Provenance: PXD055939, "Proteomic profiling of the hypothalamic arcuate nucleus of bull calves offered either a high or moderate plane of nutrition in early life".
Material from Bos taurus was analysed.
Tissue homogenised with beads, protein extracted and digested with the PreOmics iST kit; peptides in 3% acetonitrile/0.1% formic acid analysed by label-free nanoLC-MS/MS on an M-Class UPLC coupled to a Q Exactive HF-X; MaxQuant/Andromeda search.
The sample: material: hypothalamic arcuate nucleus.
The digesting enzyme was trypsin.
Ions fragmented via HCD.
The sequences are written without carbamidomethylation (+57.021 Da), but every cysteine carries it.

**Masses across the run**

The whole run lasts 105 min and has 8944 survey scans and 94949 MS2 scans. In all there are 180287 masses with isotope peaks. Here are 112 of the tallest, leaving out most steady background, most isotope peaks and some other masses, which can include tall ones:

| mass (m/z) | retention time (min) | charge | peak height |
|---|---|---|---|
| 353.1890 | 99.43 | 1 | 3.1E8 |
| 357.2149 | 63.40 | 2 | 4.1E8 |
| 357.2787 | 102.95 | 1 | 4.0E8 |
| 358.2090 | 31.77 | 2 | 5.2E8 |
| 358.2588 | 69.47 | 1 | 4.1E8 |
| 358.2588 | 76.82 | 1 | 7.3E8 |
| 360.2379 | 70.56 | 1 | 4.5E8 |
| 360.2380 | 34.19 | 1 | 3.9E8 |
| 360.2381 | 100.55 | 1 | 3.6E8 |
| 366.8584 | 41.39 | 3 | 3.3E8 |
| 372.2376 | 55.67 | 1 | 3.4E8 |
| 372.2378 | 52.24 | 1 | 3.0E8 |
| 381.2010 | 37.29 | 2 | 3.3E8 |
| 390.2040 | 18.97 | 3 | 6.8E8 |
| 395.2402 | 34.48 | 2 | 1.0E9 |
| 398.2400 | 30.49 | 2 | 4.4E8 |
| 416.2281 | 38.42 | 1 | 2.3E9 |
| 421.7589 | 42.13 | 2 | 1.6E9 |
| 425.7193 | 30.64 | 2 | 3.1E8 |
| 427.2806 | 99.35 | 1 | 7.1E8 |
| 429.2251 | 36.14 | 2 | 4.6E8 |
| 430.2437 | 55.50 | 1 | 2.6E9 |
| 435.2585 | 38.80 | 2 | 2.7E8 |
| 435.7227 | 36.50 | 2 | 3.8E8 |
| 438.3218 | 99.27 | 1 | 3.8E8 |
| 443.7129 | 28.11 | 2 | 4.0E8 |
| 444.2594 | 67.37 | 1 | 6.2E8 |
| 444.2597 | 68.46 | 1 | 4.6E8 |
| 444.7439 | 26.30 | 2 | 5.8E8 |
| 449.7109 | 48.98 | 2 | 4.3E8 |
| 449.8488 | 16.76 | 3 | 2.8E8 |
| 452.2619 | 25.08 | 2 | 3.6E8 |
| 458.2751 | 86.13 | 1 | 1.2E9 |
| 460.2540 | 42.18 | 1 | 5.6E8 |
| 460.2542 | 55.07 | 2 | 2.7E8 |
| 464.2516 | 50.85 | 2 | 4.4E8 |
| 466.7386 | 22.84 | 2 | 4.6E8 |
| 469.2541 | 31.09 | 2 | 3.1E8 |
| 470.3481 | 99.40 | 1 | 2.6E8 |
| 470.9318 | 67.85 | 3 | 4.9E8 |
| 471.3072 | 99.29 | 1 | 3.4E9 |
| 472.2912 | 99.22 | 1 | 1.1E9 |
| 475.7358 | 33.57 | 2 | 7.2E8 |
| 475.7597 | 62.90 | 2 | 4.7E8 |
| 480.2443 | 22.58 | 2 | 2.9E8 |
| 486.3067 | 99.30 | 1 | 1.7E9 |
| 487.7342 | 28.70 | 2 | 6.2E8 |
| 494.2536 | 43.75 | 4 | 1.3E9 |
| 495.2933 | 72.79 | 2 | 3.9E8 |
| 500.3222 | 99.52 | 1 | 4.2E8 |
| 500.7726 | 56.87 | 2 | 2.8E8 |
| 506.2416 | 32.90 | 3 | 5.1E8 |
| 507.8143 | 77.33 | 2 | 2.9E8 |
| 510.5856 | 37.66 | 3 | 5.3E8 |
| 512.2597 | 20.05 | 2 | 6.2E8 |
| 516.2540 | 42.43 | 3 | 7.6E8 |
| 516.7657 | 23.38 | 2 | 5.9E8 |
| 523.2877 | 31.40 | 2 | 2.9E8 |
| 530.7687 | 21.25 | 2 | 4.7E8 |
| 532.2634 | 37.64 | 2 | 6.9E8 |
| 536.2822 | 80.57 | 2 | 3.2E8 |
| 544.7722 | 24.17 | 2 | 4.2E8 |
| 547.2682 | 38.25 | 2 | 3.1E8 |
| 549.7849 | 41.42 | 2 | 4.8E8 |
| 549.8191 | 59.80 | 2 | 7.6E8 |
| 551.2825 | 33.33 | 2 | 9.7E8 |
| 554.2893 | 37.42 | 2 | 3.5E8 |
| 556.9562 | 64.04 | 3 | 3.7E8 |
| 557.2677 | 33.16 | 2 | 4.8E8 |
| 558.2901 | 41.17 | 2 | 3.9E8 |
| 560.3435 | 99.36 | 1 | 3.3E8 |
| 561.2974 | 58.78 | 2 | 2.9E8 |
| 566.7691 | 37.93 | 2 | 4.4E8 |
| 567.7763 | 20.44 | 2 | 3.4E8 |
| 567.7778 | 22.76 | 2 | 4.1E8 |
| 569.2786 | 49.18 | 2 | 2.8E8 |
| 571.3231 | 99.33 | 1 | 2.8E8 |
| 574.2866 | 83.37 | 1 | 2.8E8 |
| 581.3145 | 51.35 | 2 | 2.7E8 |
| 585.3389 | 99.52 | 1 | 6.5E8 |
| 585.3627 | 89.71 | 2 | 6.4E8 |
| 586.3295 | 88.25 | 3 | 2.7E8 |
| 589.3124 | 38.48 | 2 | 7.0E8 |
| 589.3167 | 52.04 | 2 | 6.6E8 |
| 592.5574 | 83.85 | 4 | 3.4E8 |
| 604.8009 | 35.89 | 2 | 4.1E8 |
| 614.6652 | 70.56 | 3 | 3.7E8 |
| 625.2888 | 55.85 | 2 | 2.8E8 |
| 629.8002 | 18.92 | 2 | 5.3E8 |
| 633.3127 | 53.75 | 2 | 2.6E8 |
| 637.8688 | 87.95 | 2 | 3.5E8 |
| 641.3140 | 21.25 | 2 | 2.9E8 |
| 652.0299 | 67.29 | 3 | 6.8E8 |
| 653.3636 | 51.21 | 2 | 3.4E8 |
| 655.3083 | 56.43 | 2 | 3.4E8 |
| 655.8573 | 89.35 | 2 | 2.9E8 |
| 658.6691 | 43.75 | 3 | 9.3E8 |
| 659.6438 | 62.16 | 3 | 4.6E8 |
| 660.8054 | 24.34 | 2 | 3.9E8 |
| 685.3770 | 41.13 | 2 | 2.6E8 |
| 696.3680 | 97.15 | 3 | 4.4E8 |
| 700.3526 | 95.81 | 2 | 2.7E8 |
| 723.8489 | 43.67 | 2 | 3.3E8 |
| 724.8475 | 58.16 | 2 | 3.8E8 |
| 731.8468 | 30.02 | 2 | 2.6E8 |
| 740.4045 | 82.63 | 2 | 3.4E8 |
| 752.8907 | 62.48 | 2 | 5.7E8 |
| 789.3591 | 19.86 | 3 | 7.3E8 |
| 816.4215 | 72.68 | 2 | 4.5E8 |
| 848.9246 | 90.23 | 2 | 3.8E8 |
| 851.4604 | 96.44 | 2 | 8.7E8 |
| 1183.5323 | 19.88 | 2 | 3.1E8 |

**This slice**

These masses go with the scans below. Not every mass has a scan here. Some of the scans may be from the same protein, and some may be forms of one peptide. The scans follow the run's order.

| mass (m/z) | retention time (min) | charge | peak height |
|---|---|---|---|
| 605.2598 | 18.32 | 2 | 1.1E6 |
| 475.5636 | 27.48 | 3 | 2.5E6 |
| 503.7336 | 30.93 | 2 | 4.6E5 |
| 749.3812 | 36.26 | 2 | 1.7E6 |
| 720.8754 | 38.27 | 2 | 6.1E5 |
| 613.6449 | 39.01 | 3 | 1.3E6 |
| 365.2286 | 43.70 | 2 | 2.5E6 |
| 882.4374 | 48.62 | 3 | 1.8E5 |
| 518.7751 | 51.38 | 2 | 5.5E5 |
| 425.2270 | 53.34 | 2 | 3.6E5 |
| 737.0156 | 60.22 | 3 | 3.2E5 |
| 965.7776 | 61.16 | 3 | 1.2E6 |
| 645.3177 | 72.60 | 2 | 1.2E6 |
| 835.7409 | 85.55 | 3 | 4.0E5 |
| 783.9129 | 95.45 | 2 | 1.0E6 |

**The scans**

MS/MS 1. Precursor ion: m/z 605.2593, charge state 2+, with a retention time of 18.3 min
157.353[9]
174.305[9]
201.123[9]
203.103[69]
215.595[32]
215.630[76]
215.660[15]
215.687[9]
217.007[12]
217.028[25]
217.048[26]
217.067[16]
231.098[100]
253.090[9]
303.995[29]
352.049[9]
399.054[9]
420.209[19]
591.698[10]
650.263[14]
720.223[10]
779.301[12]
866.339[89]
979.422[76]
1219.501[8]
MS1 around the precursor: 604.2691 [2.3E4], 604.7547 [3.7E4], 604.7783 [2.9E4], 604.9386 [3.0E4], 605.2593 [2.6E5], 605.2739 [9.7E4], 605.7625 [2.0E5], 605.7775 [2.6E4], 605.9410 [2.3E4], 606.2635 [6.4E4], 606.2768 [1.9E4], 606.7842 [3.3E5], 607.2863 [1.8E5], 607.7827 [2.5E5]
Assignment: TEISEDDTGDK [almost certain]
Source protein: Receptor expression-enhancing protein 2 (REEP2, Q2KI30)
Peak labels: y4 420.21, y6 650.26, y7 779.30, y8 866.34, y9 979.42, b2 231.10, a2 203.10, internal IS 201.12

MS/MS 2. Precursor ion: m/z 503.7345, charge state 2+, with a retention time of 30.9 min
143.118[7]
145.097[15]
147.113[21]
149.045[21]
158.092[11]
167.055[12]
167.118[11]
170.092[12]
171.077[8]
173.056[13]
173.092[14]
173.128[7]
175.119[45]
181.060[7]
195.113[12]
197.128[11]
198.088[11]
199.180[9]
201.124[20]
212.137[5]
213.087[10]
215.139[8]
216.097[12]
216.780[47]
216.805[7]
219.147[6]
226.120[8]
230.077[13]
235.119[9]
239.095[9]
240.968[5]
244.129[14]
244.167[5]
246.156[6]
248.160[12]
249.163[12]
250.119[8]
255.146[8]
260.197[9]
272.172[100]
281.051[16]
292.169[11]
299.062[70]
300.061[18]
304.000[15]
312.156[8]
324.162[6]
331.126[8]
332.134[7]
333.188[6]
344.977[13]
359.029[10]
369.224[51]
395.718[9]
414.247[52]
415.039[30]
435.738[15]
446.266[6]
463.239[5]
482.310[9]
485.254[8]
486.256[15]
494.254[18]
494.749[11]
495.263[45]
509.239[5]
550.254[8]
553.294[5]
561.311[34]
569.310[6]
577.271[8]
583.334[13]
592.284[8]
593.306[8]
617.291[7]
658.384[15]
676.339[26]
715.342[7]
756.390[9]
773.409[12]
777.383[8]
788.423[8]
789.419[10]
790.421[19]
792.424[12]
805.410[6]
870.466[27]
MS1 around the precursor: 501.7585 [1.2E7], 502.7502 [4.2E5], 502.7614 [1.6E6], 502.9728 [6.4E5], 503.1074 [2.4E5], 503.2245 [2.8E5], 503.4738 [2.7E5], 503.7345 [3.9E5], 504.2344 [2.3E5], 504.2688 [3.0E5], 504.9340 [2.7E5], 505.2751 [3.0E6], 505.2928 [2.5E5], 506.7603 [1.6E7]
Assignment: DGGTDFPAAR [almost certain]
Source protein: Leucine rich repeats and immunoglobulin like domains 1 (LRIG1, A0AAA9TEC8)
Peak labels: y1 175.12, y2 246.16, y4 414.25, y5 561.31, y6 676.34, y7 777.38, b2 173.06, b3 230.08, b4 331.13, y1-17 158.09

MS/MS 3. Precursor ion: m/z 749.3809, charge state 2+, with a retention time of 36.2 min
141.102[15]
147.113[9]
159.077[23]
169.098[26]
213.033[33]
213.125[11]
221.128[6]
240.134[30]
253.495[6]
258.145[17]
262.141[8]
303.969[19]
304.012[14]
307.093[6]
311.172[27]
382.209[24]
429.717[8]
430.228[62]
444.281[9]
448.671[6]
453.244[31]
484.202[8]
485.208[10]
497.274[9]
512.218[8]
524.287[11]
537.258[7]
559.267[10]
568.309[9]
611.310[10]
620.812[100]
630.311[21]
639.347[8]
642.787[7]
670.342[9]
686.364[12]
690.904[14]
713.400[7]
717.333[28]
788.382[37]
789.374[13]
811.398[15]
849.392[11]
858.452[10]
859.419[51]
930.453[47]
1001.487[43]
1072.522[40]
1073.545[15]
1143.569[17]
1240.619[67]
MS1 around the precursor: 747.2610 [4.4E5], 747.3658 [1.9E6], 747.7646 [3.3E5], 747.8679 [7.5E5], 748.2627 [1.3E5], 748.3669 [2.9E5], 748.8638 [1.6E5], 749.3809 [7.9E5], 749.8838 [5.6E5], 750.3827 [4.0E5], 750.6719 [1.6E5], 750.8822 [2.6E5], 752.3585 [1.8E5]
Assignment: no confident match

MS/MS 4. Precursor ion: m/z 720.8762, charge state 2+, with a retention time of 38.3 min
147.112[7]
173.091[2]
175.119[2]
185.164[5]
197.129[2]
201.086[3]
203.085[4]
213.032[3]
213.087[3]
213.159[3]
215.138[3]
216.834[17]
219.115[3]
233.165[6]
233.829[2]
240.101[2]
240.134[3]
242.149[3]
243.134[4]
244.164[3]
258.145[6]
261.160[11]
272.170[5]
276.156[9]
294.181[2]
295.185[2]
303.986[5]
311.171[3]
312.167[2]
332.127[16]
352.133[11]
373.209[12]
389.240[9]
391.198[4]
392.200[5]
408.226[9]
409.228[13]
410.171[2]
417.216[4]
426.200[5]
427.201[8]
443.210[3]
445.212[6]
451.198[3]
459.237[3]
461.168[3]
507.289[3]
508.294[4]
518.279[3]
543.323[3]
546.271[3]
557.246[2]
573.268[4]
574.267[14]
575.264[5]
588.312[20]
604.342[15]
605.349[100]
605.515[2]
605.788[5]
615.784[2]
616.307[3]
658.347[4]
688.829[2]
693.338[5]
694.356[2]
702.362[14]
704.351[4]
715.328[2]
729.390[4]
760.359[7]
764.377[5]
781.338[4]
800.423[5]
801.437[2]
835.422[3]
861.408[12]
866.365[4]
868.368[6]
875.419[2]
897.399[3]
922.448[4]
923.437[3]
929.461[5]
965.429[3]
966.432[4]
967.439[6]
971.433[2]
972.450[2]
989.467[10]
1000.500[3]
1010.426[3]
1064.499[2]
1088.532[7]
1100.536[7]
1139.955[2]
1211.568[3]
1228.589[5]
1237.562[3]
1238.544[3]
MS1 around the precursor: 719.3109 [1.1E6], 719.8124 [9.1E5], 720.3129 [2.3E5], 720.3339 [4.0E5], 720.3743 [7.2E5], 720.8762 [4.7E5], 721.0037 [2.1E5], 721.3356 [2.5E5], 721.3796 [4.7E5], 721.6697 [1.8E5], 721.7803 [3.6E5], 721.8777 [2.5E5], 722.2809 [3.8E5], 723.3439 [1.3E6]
Assignment: VIQGNEAADTGLPR [highly likely]
Source protein: Synaptopodin-2 (SYNPO2, A0AAA9SG98)
Peak labels: y1 175.12, y2 272.17, y5 543.32, y6 658.35, y7 729.39, y8 800.42, y9 929.46, y11 1100.54, y12 1228.59, b2 213.16, y8-17^2 392.20, y12-17 1211.57, y12-18^2 605.79, b7-18 694.36, a2 185.16
Apparently also in the isolation window: GFM[Oxidation]VQTGDPTGTGR, charge 2, m/z 720.33; its peaks: b3 352.13, b4 451.20, y6 588.31, y8 760.36, y9 861.41, y10 989.47, y11 1088.53

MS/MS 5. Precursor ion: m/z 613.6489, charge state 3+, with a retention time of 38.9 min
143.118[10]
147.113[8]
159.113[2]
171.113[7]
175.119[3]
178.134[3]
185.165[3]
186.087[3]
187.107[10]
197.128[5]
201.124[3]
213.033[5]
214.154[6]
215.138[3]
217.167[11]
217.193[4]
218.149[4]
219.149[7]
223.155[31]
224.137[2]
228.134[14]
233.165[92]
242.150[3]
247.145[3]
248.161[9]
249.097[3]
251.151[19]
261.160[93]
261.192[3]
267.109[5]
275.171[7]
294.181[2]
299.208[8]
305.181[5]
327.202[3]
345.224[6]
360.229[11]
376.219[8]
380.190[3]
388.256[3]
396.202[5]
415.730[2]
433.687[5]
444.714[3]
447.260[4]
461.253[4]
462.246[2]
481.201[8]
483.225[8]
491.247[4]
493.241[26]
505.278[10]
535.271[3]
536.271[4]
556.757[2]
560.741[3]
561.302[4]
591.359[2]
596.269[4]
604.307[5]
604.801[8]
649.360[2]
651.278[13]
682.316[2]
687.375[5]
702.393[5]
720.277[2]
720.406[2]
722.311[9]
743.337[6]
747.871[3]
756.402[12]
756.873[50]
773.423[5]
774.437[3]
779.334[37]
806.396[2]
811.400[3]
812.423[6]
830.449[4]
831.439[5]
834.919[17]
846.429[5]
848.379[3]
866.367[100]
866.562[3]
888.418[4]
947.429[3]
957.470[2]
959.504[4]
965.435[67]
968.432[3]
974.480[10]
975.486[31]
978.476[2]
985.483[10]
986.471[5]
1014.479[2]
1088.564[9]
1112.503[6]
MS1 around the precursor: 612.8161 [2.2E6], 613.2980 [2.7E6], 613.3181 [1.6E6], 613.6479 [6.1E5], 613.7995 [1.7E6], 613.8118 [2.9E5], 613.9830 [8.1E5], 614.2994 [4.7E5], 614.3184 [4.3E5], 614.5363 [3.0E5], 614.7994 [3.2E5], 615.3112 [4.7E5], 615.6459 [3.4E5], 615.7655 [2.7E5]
Assignment: AVGVPSREPDAAQTDGLR [highly likely]
Source protein: Synaptopodin-2 (SYNPO2, A0AAA9SG98)
Peak labels: y1 175.12, y3 345.22, y5 561.30, y8 831.44, y14^2 756.87, y16^2 834.92, b2 171.11, b3 228.13, b4 327.20, a2 143.12, a4 299.21
Apparently also in the isolation window: LFVSGACDASAK, charge 2, m/z 613.30; its peaks: y1 147.11, y2 218.15, b2 261.16, y3 305.18, b3 360.23, y4 376.22, b4 447.26, y5 491.25, y6 651.28, y7 722.31, y8 779.33, y9 866.37, y10 965.44, y11 1112.50

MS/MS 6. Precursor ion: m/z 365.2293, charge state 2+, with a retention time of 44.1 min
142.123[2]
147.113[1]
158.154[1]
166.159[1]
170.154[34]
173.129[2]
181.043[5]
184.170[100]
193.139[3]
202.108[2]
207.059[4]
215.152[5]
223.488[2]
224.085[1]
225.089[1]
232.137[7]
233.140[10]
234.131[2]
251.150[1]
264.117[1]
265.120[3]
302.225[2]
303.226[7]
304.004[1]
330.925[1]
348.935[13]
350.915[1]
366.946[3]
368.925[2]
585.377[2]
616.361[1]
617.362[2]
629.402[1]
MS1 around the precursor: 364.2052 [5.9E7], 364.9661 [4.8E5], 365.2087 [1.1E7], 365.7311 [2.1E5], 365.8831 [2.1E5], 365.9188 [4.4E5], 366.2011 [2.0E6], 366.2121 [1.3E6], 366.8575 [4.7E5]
Assignment: IDVAALK [highly likely]
Source protein: KRR1 small subunit processome component homolog (KRR1, Q3B7L9)
Peak labels: y1 147.11, y6 616.36

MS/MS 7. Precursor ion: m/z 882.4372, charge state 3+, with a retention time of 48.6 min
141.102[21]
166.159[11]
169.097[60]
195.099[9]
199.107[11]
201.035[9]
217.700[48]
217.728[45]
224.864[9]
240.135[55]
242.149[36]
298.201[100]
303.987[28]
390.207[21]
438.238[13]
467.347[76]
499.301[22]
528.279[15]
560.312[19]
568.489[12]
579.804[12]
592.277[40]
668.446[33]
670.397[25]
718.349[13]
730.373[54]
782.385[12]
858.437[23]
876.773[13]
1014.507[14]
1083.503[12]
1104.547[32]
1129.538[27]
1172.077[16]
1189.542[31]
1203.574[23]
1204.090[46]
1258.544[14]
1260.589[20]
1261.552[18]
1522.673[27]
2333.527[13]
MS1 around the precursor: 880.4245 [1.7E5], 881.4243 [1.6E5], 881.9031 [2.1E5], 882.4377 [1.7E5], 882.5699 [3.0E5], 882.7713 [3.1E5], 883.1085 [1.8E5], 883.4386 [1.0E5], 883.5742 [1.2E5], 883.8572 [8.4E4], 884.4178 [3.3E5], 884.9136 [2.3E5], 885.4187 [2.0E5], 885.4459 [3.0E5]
Assignment: PAAPTPTVNTAHAGAVGPSNELP[Oxidation]GMSGK [about even]; alternatively PAAPTPTVNTAHAGAVGPSNELPGM[Oxidation]SGK [less likely]
Source protein: Synaptopodin-2 (SYNPO2, A0AAA9SG98), if the peptide is right
Peak labels, taking the likeliest candidate: y6 592.28, y12 1189.54, y23^2 1104.55, y25^2 1203.57, b2 169.10, b3 240.14, b5 438.24, b12^2 579.80, a2 141.10, precursor-17^3 876.77

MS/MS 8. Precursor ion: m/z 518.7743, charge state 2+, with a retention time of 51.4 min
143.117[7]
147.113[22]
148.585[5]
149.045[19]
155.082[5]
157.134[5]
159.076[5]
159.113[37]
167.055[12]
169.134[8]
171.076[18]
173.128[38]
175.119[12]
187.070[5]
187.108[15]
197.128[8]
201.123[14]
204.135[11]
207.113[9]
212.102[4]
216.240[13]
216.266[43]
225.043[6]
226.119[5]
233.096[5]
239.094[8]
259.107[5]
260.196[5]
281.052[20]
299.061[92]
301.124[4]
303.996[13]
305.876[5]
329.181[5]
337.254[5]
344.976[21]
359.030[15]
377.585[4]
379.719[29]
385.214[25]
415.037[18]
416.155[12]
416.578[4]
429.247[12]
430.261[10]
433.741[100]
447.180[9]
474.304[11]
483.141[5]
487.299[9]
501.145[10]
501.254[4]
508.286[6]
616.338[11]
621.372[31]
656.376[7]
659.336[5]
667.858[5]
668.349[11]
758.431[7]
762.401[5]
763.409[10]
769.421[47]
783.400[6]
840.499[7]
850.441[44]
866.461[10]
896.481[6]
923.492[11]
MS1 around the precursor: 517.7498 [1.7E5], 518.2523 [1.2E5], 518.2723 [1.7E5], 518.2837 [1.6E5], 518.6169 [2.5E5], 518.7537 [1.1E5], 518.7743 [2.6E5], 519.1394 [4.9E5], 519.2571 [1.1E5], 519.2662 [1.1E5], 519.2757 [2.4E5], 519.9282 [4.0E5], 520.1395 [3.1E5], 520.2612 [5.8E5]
Assignment: SVSFEQAIR [highly likely]
Source protein: KRR1 small subunit processome component homolog (KRR1, Q3B7L9)
Peak labels: y1 175.12, y4 487.30, y5 616.34, y6 763.41, y7 850.44, b2 187.11, a2 159.11

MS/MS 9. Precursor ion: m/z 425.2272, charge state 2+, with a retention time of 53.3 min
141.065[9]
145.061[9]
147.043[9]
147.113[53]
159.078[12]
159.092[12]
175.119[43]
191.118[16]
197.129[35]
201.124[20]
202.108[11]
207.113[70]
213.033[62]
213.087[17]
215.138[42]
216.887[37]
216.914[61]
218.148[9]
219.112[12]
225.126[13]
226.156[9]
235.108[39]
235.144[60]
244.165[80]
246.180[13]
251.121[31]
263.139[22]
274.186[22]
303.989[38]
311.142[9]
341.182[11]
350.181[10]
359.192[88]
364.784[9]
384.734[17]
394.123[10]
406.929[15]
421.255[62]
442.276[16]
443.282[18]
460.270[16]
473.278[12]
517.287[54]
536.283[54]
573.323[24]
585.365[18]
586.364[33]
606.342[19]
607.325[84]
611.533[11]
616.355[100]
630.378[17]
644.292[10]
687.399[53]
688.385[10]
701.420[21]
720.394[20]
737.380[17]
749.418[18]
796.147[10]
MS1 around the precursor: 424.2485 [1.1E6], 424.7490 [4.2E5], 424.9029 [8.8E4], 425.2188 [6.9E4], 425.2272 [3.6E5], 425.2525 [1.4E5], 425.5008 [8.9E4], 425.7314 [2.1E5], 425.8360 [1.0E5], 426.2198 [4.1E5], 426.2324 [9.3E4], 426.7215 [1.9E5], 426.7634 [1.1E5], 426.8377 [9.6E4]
Assignment: ELADFVR [almost certain]
Source protein: F-BAR domain only protein 2 (FCHO2, A0A3Q1NNG9)
Peak labels: y1 175.12, y2 274.19, y3 421.26, y4 536.28, y5 607.33, y6 720.39, b2-18 225.13, a2 215.14

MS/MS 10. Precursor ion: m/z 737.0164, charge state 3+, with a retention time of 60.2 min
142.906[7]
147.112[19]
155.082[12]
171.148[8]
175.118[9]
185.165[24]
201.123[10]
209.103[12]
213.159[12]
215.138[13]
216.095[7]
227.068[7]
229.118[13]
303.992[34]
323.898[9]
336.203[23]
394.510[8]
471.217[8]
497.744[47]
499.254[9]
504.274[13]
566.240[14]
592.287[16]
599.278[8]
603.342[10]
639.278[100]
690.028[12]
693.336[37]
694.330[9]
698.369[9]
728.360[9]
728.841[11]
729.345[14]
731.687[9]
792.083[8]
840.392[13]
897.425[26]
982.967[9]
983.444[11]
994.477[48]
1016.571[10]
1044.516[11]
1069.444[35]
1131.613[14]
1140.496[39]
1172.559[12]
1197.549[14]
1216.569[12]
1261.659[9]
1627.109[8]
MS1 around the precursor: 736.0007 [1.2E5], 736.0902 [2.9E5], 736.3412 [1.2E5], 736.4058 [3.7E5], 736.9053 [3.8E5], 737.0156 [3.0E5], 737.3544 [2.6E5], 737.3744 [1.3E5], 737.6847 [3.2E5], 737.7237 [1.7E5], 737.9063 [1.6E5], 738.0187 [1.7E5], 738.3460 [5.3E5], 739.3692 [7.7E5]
Assignment: IDQEIHTYNTPGFTGCLSR [highly likely]
Source protein: Contactin associated protein 2 (CNTNAP2, A0A3Q1MPR3)
Peak labels: y1 175.12, y5 592.29, y6 693.34, y8 897.43, y9 994.48, y9^2 497.74, b2 229.12, b8-17 983.44, b10-18 1197.55, b10-18^2 599.28, a2 201.12

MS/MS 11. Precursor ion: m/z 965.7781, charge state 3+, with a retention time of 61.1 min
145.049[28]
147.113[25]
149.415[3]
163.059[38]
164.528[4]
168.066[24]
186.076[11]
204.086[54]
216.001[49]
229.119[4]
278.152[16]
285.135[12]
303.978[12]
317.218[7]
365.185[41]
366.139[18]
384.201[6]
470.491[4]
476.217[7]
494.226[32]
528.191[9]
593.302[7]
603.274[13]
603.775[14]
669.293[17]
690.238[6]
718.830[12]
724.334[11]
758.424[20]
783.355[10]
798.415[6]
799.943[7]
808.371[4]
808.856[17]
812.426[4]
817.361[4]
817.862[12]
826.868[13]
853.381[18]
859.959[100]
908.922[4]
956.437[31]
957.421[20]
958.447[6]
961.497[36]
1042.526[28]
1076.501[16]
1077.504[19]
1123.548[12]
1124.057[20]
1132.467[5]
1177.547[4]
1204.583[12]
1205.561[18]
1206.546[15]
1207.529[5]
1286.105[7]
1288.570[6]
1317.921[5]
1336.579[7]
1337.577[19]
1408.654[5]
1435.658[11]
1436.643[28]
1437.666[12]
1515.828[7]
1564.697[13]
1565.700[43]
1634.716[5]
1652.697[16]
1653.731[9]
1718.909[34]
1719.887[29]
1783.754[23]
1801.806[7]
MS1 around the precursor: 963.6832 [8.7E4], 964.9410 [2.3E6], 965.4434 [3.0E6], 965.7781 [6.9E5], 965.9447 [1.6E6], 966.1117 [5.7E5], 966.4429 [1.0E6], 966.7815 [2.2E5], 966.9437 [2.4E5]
Assignment: unidentified
Several fragments fit a peptide of similar m/z: LAEQAERYDEMVESMK, charge 2, m/z 964.94; its peaks: y1 147.11, y2 278.15, y3 365.19, y4 494.23, y6 724.33, b7 798.42, y7 853.38, b9 1076.50, b11 1336.58, b12 1435.66, b13 1564.70

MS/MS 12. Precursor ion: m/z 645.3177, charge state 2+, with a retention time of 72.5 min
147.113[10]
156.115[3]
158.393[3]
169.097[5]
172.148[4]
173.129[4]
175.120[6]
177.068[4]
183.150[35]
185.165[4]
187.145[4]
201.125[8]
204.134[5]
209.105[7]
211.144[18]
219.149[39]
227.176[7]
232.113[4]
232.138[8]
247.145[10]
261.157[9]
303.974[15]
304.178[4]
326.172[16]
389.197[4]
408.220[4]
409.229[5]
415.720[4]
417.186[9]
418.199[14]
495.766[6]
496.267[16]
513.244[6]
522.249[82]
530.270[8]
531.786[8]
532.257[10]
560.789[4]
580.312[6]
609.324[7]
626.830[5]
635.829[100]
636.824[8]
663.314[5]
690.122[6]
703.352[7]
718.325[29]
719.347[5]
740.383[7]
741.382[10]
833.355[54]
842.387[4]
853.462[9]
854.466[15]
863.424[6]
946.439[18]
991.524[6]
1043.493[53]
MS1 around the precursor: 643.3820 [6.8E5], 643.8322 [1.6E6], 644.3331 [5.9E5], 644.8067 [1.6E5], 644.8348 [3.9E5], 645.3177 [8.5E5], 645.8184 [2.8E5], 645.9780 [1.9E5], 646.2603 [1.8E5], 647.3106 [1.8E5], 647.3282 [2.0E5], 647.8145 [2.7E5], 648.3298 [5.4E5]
Assignment: FVPLDWNGEGR [almost certain]
Source protein: Contactin associated protein 2 (CNTNAP2, A0A3Q1MPR3)
Peak labels: y1 175.12, y2 232.14, y4 418.20, y5 532.26, y6 718.33, y7 833.36, y7^2 417.19, y8 946.44, y9 1043.49, y9^2 522.25, b2 247.15, y9-18^2 513.24, b6-18 740.38, a2 219.15, internal PL-28 183.15, internal PL 211.14, internal PLD 326.17

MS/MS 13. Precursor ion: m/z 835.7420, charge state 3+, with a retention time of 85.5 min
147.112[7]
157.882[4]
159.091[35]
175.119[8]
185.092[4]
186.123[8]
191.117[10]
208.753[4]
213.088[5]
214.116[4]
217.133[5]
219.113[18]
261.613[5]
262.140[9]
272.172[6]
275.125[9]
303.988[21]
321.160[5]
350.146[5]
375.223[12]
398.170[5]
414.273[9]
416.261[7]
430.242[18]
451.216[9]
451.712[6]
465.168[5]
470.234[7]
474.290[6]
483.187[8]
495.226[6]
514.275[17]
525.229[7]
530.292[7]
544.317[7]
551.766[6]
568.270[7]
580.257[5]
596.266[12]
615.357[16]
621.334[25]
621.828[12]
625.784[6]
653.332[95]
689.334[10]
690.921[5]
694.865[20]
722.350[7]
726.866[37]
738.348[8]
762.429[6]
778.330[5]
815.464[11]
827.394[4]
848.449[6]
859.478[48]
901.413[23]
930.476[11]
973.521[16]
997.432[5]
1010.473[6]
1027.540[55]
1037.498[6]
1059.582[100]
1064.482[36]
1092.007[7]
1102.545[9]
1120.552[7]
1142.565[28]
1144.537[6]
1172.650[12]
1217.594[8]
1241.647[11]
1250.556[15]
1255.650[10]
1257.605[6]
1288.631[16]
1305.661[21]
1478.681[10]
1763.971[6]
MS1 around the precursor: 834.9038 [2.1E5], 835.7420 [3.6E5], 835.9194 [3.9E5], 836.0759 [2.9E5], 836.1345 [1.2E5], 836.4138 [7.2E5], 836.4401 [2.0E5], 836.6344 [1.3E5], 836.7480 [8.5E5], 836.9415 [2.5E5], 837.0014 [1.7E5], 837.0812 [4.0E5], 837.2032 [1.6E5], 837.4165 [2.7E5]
Assignment: HLGQTSNYYWIDPDGSGSLGPLK [highly likely]
Source protein: Contactin associated protein 2 (CNTNAP2, A0A3Q1MPR3)
Peak labels: y1 147.11, y4 414.27, y9 815.46, y10 930.48, y11 1027.54, y11^2 514.28, y12 1142.57, y13 1255.65, b7 738.35, b8 901.41, b8^2 451.22, b9 1064.48, b10 1250.56, b10^2 625.78, b12 1478.68, imm W 159.09
Apparently also in the isolation window: VSNGAGTM[Oxidation]SVSLVADENPFAQGALR, charge 3, m/z 836.41; its peaks: y1 175.12, y4 416.26, y5 544.32, y6 615.36, y7 762.43, y8 859.48, y9 973.52, y11 1217.59, y12 1288.63

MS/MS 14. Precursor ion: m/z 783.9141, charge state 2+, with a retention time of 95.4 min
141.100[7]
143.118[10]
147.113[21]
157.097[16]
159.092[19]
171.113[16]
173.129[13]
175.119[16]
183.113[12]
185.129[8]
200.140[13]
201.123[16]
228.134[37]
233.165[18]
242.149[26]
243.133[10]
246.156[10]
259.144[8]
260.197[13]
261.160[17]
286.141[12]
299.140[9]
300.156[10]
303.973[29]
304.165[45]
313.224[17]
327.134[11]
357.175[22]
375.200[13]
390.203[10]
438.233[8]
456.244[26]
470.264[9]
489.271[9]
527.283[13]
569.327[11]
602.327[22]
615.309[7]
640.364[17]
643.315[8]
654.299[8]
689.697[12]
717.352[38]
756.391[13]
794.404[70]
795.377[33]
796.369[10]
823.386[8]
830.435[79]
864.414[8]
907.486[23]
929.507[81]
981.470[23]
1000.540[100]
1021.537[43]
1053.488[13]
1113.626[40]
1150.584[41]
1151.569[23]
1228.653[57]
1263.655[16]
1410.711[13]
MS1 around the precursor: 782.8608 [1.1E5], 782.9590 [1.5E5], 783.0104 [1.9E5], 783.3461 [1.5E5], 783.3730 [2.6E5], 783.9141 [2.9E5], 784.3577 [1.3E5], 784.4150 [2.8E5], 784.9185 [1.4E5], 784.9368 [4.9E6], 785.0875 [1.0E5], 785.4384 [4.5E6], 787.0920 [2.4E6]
Assignment: GVFLENLGNTDFIK [almost certain]
Source protein: Contactin associated protein 2 (CNTNAP2, A0A3Q1MPR3)
Peak labels: y1 147.11, y2 260.20, y7 794.40, y8 907.49, y9 1021.54, y10 1150.58, y11 1263.66, y12 1410.71, b2 157.10, b3 304.17, b8 830.44, b6-17 643.32, b7-17 756.39, internal LEN 357.18, internal FLE 390.20, internal LENL 470.26, internal VFLE 489.27

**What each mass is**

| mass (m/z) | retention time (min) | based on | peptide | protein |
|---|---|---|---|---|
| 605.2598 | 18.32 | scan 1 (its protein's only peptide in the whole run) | TEISEDDTGDK | REEP2 (rests on one peptide) |
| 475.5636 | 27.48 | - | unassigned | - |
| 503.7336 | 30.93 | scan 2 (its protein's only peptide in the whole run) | DGGTDFPAAR | LRIG1 (rests on one peptide) |
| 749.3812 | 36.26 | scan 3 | unassigned | - |
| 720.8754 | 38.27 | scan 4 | VIQGNEAADTGLPR | SYNPO2 |
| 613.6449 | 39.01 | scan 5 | AVGVPSREPDAAQTDGLR | SYNPO2 |
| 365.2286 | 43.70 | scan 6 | IDVAALK | KRR1 |
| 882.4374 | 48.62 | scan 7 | PAAPTPTVNTAHAGAVGPSNELP[Oxidation]GMSGK (only a guess) | SYNPO2, if the peptide is right |
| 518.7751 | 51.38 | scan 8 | SVSFEQAIR | KRR1 |
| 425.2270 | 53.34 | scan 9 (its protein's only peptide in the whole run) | ELADFVR | FCHO2 (rests on one peptide) |
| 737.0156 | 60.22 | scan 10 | IDQEIHTYNTPGFTGCLSR | CNTNAP2 |
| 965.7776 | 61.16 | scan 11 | unassigned | - |
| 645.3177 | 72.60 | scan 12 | FVPLDWNGEGR | CNTNAP2 |
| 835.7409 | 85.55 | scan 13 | HLGQTSNYYWIDPDGSGSLGPLK | CNTNAP2 |
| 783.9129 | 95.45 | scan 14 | GVFLENLGNTDFIK | CNTNAP2 |

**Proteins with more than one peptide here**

- Scans 4 and 5: 2 peptides of Synaptopodin-2 (SYNPO2, A0AAA9SG98). These scans cover residues 266-279 and 511-528 of its 1260 residues. Scan 7 may belong here too.
- Scans 6 and 8: 2 peptides of KRR1 small subunit processome component homolog (KRR1, Q3B7L9). These scans cover residues 126-134 and 343-349 of its 382 residues.
- Scans 10, 12, 13 and 14: 4 peptides of Contactin associated protein 2 (CNTNAP2, A0A3Q1MPR3). These scans cover residues 161-171, 604-626, 834-847 and 1163-1181 of its 1331 residues.